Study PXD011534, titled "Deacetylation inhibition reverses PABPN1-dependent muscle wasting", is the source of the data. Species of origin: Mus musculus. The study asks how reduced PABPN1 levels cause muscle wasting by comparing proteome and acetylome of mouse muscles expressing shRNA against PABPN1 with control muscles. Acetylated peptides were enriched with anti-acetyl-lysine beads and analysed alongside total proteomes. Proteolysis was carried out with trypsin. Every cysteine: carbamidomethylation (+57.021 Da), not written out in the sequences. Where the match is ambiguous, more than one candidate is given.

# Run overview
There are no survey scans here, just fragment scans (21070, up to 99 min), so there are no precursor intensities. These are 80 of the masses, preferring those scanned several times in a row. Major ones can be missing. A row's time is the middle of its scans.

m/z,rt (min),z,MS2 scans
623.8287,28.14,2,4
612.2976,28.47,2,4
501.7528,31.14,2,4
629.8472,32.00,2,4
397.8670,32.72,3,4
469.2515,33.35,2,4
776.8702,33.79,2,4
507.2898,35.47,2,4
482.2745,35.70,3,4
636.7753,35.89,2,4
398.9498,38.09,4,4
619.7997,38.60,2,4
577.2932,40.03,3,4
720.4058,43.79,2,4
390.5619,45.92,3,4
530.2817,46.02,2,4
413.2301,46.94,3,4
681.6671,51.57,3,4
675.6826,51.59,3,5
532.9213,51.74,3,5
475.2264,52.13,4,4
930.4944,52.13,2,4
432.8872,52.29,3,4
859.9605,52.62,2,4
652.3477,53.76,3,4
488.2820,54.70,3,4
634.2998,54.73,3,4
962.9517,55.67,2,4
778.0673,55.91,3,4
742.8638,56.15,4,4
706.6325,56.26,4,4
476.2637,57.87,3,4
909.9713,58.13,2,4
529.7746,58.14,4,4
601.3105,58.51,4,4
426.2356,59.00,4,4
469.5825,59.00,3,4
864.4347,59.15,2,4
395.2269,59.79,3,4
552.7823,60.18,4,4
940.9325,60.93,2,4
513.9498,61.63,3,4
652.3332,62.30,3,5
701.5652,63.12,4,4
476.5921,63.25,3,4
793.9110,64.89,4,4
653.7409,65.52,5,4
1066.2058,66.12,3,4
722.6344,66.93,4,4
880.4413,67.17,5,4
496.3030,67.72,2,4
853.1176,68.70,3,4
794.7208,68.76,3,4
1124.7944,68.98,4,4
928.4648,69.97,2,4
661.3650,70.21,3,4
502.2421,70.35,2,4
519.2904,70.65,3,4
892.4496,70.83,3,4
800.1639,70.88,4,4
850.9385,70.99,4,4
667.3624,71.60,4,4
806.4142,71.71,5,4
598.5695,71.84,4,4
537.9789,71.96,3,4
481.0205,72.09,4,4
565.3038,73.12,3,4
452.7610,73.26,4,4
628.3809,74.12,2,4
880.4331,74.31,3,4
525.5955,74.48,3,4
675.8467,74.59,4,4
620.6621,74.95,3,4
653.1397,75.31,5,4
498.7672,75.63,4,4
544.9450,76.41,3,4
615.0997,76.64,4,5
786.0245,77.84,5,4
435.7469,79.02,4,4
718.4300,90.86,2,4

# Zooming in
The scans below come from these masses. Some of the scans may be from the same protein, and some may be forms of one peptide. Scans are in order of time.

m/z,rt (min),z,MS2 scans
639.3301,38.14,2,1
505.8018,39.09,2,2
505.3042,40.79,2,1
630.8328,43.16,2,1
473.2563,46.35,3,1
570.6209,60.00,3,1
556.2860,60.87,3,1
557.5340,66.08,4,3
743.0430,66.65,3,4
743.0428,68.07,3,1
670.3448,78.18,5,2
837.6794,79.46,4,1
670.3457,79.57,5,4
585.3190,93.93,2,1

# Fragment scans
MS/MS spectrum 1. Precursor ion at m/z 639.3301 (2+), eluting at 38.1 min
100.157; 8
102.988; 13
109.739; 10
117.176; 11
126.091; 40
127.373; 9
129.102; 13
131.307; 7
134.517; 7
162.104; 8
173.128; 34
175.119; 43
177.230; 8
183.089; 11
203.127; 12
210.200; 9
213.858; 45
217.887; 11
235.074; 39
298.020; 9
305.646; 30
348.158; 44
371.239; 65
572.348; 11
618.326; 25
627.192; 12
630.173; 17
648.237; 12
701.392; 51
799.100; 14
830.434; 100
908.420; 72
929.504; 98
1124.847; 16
Ion assignments: 126.09 -> K(ac)-NH3 immonium, 175.12 -> y1, 235.07 -> b2, 348.16 -> b3, 572.35 -> y5, 701.39 -> y6, 830.43 -> y7, 929.50 -> y8
Peptide matches:
1) M(ox)SLVEEGAVK(ac)R picked at isotope +1 (0.99)
From: Glycogen phosphorylase, muscle form (Pygm, Q9WUB3)

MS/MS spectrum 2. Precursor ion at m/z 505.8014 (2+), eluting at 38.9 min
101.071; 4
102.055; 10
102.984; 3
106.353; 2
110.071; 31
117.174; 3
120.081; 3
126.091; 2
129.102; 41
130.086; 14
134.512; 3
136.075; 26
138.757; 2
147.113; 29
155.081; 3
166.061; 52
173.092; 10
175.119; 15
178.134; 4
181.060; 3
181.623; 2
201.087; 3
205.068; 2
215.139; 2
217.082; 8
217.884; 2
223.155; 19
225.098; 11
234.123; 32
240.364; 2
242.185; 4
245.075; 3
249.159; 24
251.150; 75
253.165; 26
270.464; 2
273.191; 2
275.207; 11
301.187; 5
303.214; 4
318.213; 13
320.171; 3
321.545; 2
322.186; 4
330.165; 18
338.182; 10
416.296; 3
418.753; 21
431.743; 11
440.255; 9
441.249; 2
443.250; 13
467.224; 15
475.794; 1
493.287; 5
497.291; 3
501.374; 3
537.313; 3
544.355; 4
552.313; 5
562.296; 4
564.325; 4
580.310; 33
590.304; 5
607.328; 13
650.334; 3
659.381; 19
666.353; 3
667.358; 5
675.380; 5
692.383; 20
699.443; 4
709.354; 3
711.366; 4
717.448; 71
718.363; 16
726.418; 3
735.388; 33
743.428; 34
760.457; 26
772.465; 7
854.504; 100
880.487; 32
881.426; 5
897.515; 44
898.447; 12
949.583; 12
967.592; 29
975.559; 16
Ion assignments: 102.06 -> E immonium, 110.07 -> H immonium, 129.10 -> y1-H2O, 130.09 -> y1-NH3, 147.11 -> y1, 223.16 -> a2, 251.15 -> b2, 301.19 -> y2-NH3, 318.21 -> y2, 320.17 -> b3-H2O, 330.17 -> internal SEI, 338.18 -> b3, 440.26 -> y7-H2O^2, 443.25 -> internal SEIL, 467.22 -> b4, 497.29 -> precursor-NH3^2, 552.31 -> a5, 562.30 -> b5-H2O, 580.31 -> b5, 675.38 -> b6-H2O, 743.43 -> y6-NH3, 760.46 -> y6, 880.49 -> y7-NH3, 897.52 -> y7
Peptide matches:
1) IHSEILK(carb)K (0.90)
From: Glycogen phosphorylase, muscle form (Pygm, Q9WUB3)

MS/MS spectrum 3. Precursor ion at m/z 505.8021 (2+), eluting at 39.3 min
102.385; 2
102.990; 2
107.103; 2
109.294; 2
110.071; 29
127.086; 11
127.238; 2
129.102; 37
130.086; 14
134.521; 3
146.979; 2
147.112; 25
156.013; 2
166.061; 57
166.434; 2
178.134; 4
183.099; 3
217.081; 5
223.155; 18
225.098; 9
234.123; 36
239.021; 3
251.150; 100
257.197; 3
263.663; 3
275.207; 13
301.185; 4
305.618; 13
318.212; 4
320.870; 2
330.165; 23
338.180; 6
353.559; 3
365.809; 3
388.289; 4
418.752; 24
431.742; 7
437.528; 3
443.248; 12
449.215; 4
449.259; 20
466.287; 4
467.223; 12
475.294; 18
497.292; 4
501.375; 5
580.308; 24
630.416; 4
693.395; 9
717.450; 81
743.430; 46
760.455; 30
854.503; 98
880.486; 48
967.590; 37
The same precursor as scan 2 and at about the same time. Shared peaks include that scan's b2, b3, b4, b5, y1, y2 and y6.
Ion assignments: 110.07 -> H immonium, 129.10 -> y1-H2O, 130.09 -> y1-NH3, 147.11 -> y1, 217.08 -> internal SE, 223.16 -> a2, 225.10 -> internal HS, 251.15 -> b2, 301.19 -> y2-NH3, 318.21 -> y2, 330.17 -> internal SEI, 338.18 -> b3, 443.25 -> internal SEIL, 449.22 -> b4-H2O, 449.26 -> y7^2, 467.22 -> b4, 497.29 -> precursor-NH3^2, 580.31 -> b5, 693.40 -> b6, 743.43 -> y6-NH3, 760.46 -> y6, 880.49 -> y7-NH3
Peptide matches:
1) IHSEILK(carb)K (0.90)
From: Glycogen phosphorylase, muscle form (Pygm, Q9WUB3)

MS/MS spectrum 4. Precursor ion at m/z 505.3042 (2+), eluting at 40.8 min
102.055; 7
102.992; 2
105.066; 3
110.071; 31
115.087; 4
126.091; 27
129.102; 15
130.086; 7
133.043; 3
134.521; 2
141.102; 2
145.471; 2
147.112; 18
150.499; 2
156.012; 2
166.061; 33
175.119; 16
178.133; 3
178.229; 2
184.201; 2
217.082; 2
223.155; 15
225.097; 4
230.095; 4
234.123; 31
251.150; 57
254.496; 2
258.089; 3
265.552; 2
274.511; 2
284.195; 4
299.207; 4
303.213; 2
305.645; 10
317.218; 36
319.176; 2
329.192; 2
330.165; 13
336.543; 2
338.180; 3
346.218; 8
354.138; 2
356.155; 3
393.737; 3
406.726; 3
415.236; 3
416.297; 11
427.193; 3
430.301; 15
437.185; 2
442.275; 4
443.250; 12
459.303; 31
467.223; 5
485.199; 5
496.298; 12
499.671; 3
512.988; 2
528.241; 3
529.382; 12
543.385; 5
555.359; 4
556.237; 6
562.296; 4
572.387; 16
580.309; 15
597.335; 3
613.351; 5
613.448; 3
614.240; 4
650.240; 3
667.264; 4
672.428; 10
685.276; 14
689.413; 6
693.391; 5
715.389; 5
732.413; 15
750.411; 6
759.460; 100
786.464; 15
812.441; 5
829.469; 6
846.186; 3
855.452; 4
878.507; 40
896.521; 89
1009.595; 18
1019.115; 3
Against scan 2, this peptide measures about 0.99 Da lighter. The peaks in common include that scan's b2, b3, b4, b5 and y1. Moved by the same mass: that scan's y2 to 317.22, y6 to 759.46, y7 to 896.52.
Ion assignments: 102.06 -> E immonium, 110.07 -> H immonium, 126.09 -> K(ac)-NH3 immonium, 129.10 -> y1-H2O, 130.09 -> y1-NH3, 147.11 -> y1, 217.08 -> internal SE, 223.16 -> a2, 225.10 -> internal HS, 251.15 -> b2, 284.20 -> internal LK(ac), 299.21 -> y2-H2O, 317.22 -> y2, 330.17 -> internal SEI, 338.18 -> b3, 354.14 -> internal HSE, 430.30 -> y3, 443.25 -> internal SEIL, 467.22 -> b4, 496.30 -> precursor-H2O^2, 543.39 -> y4, 562.30 -> b5-H2O, 580.31 -> b5, 672.43 -> y5, 693.39 -> b6, 759.46 -> y6, 878.51 -> y7-H2O, 896.52 -> y7
Peptide matches:
1) IHSEILK(ac)K (0.99)
From: Glycogen phosphorylase, muscle form (Pygm, Q9WUB3)

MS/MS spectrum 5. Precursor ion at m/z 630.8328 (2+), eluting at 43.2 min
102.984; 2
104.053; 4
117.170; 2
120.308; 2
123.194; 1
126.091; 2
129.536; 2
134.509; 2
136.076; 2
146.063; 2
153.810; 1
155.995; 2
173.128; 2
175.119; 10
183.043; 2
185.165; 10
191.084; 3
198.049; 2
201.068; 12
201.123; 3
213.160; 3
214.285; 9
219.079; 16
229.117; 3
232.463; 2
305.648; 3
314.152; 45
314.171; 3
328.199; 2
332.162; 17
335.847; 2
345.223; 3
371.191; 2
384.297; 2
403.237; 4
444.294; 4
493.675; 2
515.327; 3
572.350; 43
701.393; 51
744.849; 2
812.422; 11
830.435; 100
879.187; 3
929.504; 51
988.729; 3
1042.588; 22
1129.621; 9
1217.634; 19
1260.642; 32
Ion assignments: 104.05 -> M immonium, 126.09 -> K(ac)-NH3 immonium, 173.13 -> internal SL-CO, 175.12 -> y1, 185.17 -> internal LV-CO, 191.08 -> a2, 201.07 -> b2-H2O, 201.12 -> internal SL, 213.16 -> internal LV, 219.08 -> b2, 229.12 -> internal VE, 314.15 -> b3-H2O, 328.20 -> y2-NH3, 332.16 -> b3, 345.22 -> y2, 444.29 -> y3, 515.33 -> y4, 572.35 -> y5, 701.39 -> y6, 812.42 -> y7-H2O, 830.44 -> y7, 929.50 -> y8, 1042.59 -> y9, 1129.62 -> y10
Peptide matches:
1) MSLVEEGAVK(ac)R (0.99)
From: Glycogen phosphorylase, muscle form (Pygm, Q9WUB3)

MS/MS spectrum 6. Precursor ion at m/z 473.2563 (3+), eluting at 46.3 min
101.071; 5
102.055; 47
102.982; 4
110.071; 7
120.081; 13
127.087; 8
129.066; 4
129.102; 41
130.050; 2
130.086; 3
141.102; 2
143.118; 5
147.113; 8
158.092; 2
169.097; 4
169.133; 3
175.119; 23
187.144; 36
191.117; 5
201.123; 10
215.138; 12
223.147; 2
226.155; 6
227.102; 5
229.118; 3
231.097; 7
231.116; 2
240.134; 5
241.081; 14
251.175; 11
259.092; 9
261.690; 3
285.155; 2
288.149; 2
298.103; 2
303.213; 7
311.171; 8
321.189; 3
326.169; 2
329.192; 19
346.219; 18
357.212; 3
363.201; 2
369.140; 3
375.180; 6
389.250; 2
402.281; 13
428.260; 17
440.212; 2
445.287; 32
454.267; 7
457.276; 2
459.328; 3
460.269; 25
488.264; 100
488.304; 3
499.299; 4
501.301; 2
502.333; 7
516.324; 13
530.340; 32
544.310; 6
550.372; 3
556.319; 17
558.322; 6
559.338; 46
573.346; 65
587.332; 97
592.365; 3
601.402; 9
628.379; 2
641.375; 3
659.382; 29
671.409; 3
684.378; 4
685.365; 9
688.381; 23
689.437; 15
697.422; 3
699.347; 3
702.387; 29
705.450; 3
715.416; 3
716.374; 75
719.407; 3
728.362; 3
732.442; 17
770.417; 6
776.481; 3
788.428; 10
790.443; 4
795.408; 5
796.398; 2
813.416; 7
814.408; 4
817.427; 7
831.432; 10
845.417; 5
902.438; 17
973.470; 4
Ion assignments: 101.07 -> internal GA-CO, 102.06 -> E immonium, 129.07 -> internal GA, 158.09 -> y1-NH3, 175.12 -> y1, 201.12 -> internal SL, 223.15 -> y3^2, 229.12 -> internal VE, 231.10 -> internal EE-CO, 241.08 -> internal EE-H2O, 259.09 -> internal EE, 288.15 -> b2, 329.19 -> y2-NH3, 346.22 -> y2, 375.18 -> b3, 428.26 -> y3-NH3, 445.29 -> y3, 460.27 -> a4, 488.26 -> b4, 499.30 -> y4-NH3, 516.32 -> y4, 556.32 -> y5-NH3, 559.34 -> a5, 573.35 -> y5, 587.33 -> b5, 684.38 -> y6-H2O, 685.37 -> y6-NH3, 688.38 -> a6, 699.35 -> b6-NH3, 702.39 -> y6, 716.37 -> b6, 813.42 -> y7-H2O, 814.41 -> y7-NH3, 817.43 -> a7, 831.43 -> y7, 845.42 -> b7, 902.44 -> b8, 973.47 -> b9
Peptide matches:
1) RMSLVEEGAVK(carb)R (0.90)
From: Glycogen phosphorylase, muscle form (Pygm, Q9WUB3)

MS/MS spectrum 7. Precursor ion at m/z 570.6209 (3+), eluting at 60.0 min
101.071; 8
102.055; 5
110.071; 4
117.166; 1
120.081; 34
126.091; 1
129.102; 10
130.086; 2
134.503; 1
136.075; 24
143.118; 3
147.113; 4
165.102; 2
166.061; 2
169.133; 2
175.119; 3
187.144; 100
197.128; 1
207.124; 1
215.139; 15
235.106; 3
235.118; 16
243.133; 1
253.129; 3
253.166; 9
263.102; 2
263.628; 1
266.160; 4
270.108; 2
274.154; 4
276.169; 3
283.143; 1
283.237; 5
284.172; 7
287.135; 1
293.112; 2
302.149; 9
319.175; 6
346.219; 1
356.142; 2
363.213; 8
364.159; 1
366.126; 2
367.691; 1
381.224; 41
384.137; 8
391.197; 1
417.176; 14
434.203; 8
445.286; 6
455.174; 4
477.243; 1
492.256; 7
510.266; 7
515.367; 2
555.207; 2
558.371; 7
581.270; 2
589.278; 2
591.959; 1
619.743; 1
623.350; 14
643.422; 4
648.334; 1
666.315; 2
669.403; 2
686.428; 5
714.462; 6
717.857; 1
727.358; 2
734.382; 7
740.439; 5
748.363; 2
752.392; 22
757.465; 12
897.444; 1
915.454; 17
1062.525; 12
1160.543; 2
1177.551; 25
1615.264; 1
Ion assignments: 102.06 -> E immonium, 110.07 -> H immonium, 120.08 -> F immonium, 126.09 -> K(ac)-NH3 immonium, 129.10 -> y1-H2O, 130.09 -> y1-NH3, 136.08 -> Y immonium, 143.12 -> K(ac) immonium, 147.11 -> y1, 187.14 -> a2, 197.13 -> b2-H2O, 207.12 -> internal PH-CO, 215.14 -> b2, 235.11 -> internal DF-CO, 235.12 -> internal PH, 243.13 -> internal EL, 263.10 -> internal DF, 266.16 -> y2-H2O, 284.17 -> y2, 293.11 -> internal YE, 363.21 -> y3-H2O, 364.16 -> internal EPH, 367.69 -> y6-H2O^2, 381.22 -> y3, 477.24 -> internal LEPH, 492.26 -> y4-H2O, 510.27 -> y4, 555.21 -> internal DFYE, 589.28 -> y9^2, 623.35 -> y5, 734.38 -> y6-H2O, 752.39 -> y6, 897.44 -> y7-H2O, 915.45 -> y7, 1062.53 -> y8, 1177.55 -> y9
Peptide matches:
1) TIFK(ac)DFYELEPHK picked at isotope +1 (0.99)
From: Glycogen phosphorylase, muscle form (Pygm, Q9WUB3)

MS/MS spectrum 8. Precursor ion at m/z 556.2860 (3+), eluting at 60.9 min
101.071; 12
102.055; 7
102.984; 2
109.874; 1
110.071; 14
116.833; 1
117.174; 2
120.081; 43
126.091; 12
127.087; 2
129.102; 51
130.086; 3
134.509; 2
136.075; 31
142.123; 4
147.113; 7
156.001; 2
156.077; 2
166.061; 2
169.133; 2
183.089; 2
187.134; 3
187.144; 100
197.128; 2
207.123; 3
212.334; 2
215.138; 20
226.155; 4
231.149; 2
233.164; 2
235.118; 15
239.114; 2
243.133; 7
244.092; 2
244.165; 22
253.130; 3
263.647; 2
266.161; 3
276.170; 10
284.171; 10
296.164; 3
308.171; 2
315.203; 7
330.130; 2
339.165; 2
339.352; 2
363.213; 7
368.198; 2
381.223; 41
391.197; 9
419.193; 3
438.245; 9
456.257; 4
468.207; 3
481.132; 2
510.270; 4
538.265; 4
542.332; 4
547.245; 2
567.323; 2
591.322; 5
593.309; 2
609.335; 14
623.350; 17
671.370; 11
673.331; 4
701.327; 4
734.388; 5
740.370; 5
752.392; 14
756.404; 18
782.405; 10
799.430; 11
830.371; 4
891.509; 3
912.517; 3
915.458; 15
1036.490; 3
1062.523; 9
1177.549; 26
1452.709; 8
Ion assignments: 102.06 -> E immonium, 110.07 -> H immonium, 120.08 -> F immonium, 129.10 -> y1-H2O, 130.09 -> y1-NH3, 136.08 -> Y immonium, 147.11 -> y1, 187.14 -> a2, 197.13 -> b2-H2O, 207.12 -> internal PH-CO, 215.14 -> b2, 235.12 -> internal PH, 243.13 -> internal EL, 266.16 -> y2-H2O, 276.17 -> internal FK, 284.17 -> y2, 363.21 -> y3-H2O, 381.22 -> y3, 391.20 -> internal FKD, 510.27 -> y4, 538.27 -> internal FKDF, 623.35 -> y5, 734.39 -> b6-H2O, 752.39 -> b6, 915.46 -> b7, 1062.52 -> y8, 1177.55 -> y9, 1452.71 -> y11
Peptide matches:
1) TIFKDFYELEPHK (0.99)
From: Glycogen phosphorylase, muscle form (Pygm, Q9WUB3)

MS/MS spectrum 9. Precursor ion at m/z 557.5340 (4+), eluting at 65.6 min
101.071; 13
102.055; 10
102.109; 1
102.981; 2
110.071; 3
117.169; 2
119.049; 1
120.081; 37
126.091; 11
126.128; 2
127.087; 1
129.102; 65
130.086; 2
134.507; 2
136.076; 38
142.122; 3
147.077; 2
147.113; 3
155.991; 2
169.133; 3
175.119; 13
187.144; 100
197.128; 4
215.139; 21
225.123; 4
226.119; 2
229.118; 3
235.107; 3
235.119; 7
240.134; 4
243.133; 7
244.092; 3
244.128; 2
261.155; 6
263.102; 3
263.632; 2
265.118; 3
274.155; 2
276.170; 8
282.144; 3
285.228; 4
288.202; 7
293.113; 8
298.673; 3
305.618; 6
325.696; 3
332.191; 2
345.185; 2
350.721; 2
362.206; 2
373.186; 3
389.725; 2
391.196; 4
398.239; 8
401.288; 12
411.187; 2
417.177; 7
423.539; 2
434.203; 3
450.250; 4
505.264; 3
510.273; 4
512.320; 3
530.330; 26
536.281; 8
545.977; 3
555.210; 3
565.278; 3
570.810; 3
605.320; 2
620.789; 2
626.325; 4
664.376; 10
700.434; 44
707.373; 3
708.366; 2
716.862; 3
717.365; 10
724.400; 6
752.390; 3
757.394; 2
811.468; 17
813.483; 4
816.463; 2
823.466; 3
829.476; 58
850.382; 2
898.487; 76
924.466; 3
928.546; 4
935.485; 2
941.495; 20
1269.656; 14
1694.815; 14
Ion assignments: 101.07 -> Q immonium, 102.06 -> E immonium, 110.07 -> H immonium, 120.08 -> F immonium, 126.09 -> K(ac)-NH3 immonium, 129.10 -> y1-H2O, 130.09 -> y1-NH3, 136.08 -> Y immonium, 147.11 -> y1, 187.14 -> a2, 197.13 -> b2-H2O, 215.14 -> b2, 225.12 -> internal EL-H2O, 235.11 -> internal DF-CO, 235.12 -> internal PH, 243.13 -> internal EL, 244.13 -> y2-NH3, 261.16 -> y2, 263.10 -> internal DF, 265.12 -> internal YE-CO, 276.17 -> internal KF, 293.11 -> internal YE, 362.21 -> b3, 505.26 -> y8-H2O^2, 536.28 -> y4, 555.21 -> internal DFYE, 570.81 -> y9^2, 626.33 -> y10-H2O^2, 664.38 -> y5, 716.86 -> y11^2, 717.37 -> y11^2 13C, 898.49 -> y7, 1269.66 -> y10, 1694.82 -> y13
Peptide matches:
1) TIFK(ac)DFYELEPHKFQNK picked at isotope +1 (0.99)
From: Glycogen phosphorylase, muscle form (Pygm, Q9WUB3)

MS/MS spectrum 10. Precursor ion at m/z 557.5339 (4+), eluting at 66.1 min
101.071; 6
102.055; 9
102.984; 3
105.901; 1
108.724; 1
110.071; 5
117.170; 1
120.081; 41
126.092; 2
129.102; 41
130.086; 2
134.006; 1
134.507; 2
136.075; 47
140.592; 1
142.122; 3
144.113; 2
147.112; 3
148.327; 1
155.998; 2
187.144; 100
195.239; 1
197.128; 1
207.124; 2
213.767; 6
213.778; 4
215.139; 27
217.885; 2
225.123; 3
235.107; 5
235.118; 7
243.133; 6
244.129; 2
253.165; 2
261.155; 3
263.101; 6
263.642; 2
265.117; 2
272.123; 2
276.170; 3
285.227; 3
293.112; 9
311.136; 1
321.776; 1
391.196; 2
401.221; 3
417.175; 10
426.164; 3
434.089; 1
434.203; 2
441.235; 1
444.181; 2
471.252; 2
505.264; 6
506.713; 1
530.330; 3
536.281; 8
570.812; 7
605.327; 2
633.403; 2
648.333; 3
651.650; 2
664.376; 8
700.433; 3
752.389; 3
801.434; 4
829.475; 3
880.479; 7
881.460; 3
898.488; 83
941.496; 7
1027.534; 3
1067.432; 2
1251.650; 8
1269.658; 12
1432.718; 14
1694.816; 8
Ion assignments: 101.07 -> Q immonium, 102.06 -> E immonium, 110.07 -> H immonium, 120.08 -> F immonium, 126.09 -> K(ac)-NH3 immonium, 129.10 -> y1-H2O, 130.09 -> y1-NH3, 136.08 -> Y immonium, 147.11 -> y1, 187.14 -> a2, 197.13 -> b2-H2O, 207.12 -> internal PH-CO, 215.14 -> b2, 225.12 -> internal EL-H2O, 235.11 -> internal DF-CO, 235.12 -> internal PH, 243.13 -> internal EL, 244.13 -> y2-NH3, 261.16 -> y2, 263.10 -> internal DF, 265.12 -> internal YE-CO, 276.17 -> internal KF, 293.11 -> internal YE, 311.14 -> internal FY, 401.22 -> y6^2, 426.16 -> internal DFY, 441.24 -> y7-NH3^2, 505.26 -> y8-H2O^2, 536.28 -> y4, 570.81 -> y9^2, 664.38 -> y5, 801.43 -> y6, 881.46 -> y7-NH3, 898.49 -> y7, 1027.53 -> y8, 1251.65 -> y10-H2O, 1269.66 -> y10, 1432.72 -> y11, 1694.82 -> y13
Peptide matches:
1) TIFK(ac)DFYELEPHKFQNK picked at isotope +1 (0.99)
From: Glycogen phosphorylase, muscle form (Pygm, Q9WUB3)

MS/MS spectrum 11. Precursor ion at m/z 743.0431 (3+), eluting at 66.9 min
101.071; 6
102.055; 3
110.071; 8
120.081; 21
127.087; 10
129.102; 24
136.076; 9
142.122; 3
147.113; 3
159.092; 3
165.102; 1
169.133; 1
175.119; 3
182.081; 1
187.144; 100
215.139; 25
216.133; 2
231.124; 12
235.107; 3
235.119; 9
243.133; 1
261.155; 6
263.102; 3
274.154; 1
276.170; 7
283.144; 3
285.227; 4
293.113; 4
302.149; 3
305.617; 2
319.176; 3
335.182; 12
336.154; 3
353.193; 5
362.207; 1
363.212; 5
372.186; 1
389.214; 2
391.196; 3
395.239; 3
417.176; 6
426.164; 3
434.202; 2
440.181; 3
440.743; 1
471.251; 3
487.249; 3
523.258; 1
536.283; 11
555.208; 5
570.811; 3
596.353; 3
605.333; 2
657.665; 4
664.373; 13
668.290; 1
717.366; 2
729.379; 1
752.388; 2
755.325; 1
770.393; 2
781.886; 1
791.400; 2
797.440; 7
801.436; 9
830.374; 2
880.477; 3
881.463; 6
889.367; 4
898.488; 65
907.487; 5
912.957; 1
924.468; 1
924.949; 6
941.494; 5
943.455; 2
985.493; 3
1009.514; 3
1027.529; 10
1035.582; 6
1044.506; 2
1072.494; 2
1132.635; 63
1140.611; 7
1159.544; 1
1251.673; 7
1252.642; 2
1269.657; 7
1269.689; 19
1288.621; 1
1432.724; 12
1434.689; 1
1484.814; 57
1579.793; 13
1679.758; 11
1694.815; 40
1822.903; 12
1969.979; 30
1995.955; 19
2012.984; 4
Ion assignments: 101.07 -> Q immonium, 102.06 -> E immonium, 110.07 -> H immonium, 120.08 -> F immonium, 129.10 -> y1-H2O, 136.08 -> Y immonium, 147.11 -> y1, 187.14 -> a2, 215.14 -> b2, 235.11 -> internal DF-CO, 235.12 -> internal PH, 243.13 -> internal EL, 261.16 -> y2, 263.10 -> internal DF, 276.17 -> internal KF, 293.11 -> internal YE, 362.21 -> b3, 363.21 -> internal PHK, 372.19 -> y3-NH3, 389.21 -> y3, 426.16 -> internal DFY, 440.18 -> internal FYE, 536.28 -> y4, 555.21 -> internal DFYE, 570.81 -> y9^2, 664.37 -> y5, 752.39 -> internal PHKFQN, 781.89 -> b12^2, 801.44 -> y6, 881.46 -> y7-NH3, 898.49 -> y7, 1009.51 -> y8-H2O, 1027.53 -> y8, 1140.61 -> y9, 1252.64 -> y10-NH3, 1269.66 -> y10, 1432.72 -> y11, 1579.79 -> y12, 1694.82 -> y13
Peptide matches:
1) TIFK(ac)DFYELEPHKFQNK picked at isotope +1 (0.99)
From: Glycogen phosphorylase, muscle form (Pygm, Q9WUB3)

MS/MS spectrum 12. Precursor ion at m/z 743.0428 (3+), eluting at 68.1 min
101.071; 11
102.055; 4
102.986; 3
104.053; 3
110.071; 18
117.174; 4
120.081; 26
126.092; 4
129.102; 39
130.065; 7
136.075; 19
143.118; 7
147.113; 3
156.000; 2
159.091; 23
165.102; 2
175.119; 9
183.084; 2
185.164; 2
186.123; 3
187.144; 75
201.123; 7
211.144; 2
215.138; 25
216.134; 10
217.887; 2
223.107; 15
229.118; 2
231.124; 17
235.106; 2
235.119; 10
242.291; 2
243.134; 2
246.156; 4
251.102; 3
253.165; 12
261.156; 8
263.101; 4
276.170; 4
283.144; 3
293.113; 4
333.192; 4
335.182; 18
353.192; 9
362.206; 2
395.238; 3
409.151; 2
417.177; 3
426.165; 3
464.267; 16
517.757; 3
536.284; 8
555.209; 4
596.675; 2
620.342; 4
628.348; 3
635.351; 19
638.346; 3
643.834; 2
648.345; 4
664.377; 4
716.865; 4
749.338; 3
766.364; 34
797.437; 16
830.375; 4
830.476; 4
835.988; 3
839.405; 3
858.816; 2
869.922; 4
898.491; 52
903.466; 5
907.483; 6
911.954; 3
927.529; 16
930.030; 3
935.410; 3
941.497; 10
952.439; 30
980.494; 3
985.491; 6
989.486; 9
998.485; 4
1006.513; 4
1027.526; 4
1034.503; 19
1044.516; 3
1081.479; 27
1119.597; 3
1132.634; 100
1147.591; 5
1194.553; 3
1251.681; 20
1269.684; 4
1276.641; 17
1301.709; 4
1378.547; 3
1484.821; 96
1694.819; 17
Ion assignments: 101.07 -> Q immonium, 102.06 -> E immonium, 110.07 -> H immonium, 120.08 -> F immonium, 126.09 -> K(ac)-NH3 immonium, 129.10 -> y1-H2O, 136.08 -> Y immonium, 143.12 -> K(ac) immonium, 147.11 -> y1, 187.14 -> a2, 215.14 -> b2, 261.16 -> y2, 362.21 -> b3, 426.17 -> internal DFY, 536.28 -> y4, 555.21 -> internal DFYE, 638.35 -> internal PHKFQ, 664.38 -> y5, 716.87 -> y11^2, 839.41 -> y13-NH3^2, 898.49 -> y7, 1027.53 -> y8, 1694.82 -> y13
Peptide matches:
1) TIFK(ac)DFYELEPHKFQNK picked at isotope +1 (0.99)
From: Glycogen phosphorylase, muscle form (Pygm, Q9WUB3)

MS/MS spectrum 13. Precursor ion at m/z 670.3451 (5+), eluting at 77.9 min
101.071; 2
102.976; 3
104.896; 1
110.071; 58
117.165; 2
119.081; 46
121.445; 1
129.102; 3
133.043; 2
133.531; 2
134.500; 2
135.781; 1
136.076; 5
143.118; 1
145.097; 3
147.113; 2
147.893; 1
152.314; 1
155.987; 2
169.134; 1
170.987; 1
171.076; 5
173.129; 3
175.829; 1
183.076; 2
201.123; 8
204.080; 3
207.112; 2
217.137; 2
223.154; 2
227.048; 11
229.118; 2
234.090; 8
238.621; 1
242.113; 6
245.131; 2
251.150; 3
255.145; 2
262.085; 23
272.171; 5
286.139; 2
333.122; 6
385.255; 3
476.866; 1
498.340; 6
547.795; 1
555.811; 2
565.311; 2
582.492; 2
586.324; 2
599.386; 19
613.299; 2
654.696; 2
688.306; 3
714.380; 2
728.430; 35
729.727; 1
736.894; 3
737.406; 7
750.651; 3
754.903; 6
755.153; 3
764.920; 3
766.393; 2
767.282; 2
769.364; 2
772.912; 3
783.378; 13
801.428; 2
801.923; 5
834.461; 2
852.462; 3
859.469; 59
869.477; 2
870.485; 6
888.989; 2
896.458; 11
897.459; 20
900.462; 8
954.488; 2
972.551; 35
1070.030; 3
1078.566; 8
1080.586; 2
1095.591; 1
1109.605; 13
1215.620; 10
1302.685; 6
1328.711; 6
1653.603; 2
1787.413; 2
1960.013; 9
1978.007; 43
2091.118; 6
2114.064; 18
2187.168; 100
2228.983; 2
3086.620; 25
Ion assignments: 110.07 -> H immonium, 133.04 -> C(cam) immonium, 136.08 -> Y immonium, 173.13 -> internal TV-CO, 201.12 -> internal TV, 217.14 -> internal LM-CO, 223.15 -> internal HL-CO, 234.09 -> a2, 245.13 -> internal LM, 251.15 -> internal HL, 255.15 -> y2-NH3, 262.09 -> b2, 272.17 -> y2, 333.12 -> b3, 385.26 -> y3, 498.34 -> y4, 599.39 -> y5, 728.43 -> y6, 729.73 -> y18^3, 737.41 -> y12-H2O^2, 859.47 -> y7, 888.99 -> y14^2, 972.55 -> y8, 1109.61 -> y9, 2187.17 -> y18, 3086.62 -> y26
Peptide matches:
1) TCAYTNHTVLPEALERWPVHLMETLLPR (0.90)
From: Glycogen phosphorylase, muscle form (Pygm, Q9WUB3)

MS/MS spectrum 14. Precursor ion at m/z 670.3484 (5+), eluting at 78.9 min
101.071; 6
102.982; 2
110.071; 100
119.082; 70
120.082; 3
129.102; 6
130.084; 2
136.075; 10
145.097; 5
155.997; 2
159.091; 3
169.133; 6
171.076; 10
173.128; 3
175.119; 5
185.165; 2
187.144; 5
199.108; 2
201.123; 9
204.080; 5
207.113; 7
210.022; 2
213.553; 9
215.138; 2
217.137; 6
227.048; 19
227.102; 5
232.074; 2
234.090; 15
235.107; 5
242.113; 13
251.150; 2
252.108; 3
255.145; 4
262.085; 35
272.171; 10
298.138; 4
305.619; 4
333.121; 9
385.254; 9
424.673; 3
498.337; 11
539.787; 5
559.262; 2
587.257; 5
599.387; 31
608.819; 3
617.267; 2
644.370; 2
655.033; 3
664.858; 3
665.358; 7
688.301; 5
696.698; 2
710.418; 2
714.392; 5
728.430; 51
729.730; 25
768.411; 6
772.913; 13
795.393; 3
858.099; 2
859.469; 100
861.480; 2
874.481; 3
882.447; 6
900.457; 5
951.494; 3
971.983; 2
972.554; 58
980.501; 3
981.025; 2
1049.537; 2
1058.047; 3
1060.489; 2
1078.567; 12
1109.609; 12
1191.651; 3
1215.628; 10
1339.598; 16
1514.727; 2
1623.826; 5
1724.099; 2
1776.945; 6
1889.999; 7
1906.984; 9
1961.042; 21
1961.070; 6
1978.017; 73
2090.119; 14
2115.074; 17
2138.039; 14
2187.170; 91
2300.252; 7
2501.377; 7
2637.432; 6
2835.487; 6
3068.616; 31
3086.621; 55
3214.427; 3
Same precursor as scan 13. Recurring here: scan 13's y5, y6, y7, y8, y9, y18, y18^3 and y26.
Ion assignments: 110.07 -> H immonium, 136.08 -> Y immonium, 159.09 -> W immonium, 173.13 -> internal TV-CO, 175.12 -> y1, 187.14 -> internal TL-CO, 199.11 -> internal PE-CO, 201.12 -> internal TV, 204.08 -> internal CA-CO, 207.11 -> internal AY-CO, 215.14 -> internal TL, 227.10 -> internal PE, 232.07 -> internal CA, 234.09 -> a2, 235.11 -> internal AY, 251.15 -> internal HL, 252.11 -> internal NH, 255.15 -> y2-NH3, 262.09 -> b2, 272.17 -> y2, 298.14 -> internal PEA, 333.12 -> b3, 385.25 -> y3, 424.67 -> b7^2, 498.34 -> y4, 599.39 -> y5, 644.37 -> y11-H2O^2, 710.42 -> y6-H2O, 728.43 -> y6, 729.73 -> y18^3, 859.47 -> y7, 972.55 -> y8, 1109.61 -> y9, 1191.65 -> y10-NH3, 1623.83 -> y27^2, 1776.95 -> y14, 1961.07 -> y16, 2090.12 -> y17, 2187.17 -> y18, 2300.25 -> y19, 2637.43 -> y22, 2835.49 -> y24-NH3, 3068.62 -> y26-H2O, 3086.62 -> y26
Peptide matches:
1) TCAYTNHTVLPEALERWPVHLMETLLPR (0.90)
From: Glycogen phosphorylase, muscle form (Pygm, Q9WUB3)

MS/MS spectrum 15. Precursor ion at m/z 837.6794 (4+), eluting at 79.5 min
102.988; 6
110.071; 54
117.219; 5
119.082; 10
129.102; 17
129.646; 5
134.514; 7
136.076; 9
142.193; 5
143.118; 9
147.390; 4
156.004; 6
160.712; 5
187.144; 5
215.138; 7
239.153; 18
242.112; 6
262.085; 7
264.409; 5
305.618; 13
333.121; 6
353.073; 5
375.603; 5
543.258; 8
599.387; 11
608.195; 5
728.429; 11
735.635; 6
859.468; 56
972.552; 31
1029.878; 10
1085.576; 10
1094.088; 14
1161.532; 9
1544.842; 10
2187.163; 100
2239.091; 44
The same neutral mass as scan 13, at another charge, but 2 min later. Shared peaks include that scan's b2, b3, y5, y6, y7, y8 and y18.
Ion assignments: 110.07 -> H immonium, 136.08 -> Y immonium, 187.14 -> internal TL-CO, 215.14 -> internal TL, 262.09 -> b2, 333.12 -> b3, 599.39 -> y5, 728.43 -> y6, 859.47 -> y7, 972.55 -> y8, 1085.58 -> y18-NH3^2, 1094.09 -> y18^2, 1161.53 -> b10, 2187.16 -> y18, 2239.09 -> b19
Peptide matches:
1) TCAYTNHTVLPEALERWPVHLMETLLPR (0.90)
From: Glycogen phosphorylase, muscle form (Pygm, Q9WUB3)

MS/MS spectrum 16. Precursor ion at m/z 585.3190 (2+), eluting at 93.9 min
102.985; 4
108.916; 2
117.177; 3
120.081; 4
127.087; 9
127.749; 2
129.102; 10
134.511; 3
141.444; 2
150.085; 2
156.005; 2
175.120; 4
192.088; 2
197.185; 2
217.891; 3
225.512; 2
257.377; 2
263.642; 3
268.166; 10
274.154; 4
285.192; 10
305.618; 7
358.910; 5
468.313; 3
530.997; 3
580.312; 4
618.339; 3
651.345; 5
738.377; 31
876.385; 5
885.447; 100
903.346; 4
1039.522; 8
Ion assignments: 120.08 -> F immonium, 175.12 -> y1, 580.31 -> y4, 651.35 -> y5, 738.38 -> y6, 885.45 -> y7
Peptide matches:
1) LK(ac)FSAYLER picked at isotope +1 (0.99)
From: Glycogen phosphorylase, muscle form (Pygm, Q9WUB3)

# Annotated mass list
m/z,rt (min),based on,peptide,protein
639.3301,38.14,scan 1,M(ox)SLVEEGAVK(ac)R picked at isotope +1,Pygm
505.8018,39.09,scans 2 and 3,IHSEILK(carb)K,Pygm
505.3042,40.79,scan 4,IHSEILK(ac)K,Pygm
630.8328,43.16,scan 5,MSLVEEGAVK(ac)R,Pygm
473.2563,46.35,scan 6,RMSLVEEGAVK(carb)R,Pygm
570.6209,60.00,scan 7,TIFK(ac)DFYELEPHK picked at isotope +1,Pygm
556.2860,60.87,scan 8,TIFKDFYELEPHK,Pygm
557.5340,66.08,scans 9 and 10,TIFK(ac)DFYELEPHKFQNK picked at isotope +1,Pygm
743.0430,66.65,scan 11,TIFK(ac)DFYELEPHKFQNK picked at isotope +1,Pygm
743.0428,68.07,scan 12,TIFK(ac)DFYELEPHKFQNK picked at isotope +1,Pygm
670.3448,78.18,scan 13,TCAYTNHTVLPEALERWPVHLMETLLPR,Pygm
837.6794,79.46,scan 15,TCAYTNHTVLPEALERWPVHLMETLLPR,Pygm
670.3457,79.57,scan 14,TCAYTNHTVLPEALERWPVHLMETLLPR,Pygm
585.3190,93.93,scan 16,LK(ac)FSAYLER picked at isotope +1,Pygm

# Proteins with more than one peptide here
- Scans 1, 2, 3, 4, 5, 6, 7, 8, 9, 10, 11, 12, 13, 14, 15 and 16: 7 peptides of Glycogen phosphorylase, muscle form (Pygm, Q9WUB3). These scans cover residues 372-399, 428-439, 459-483 and 544-552 of its 842 residues.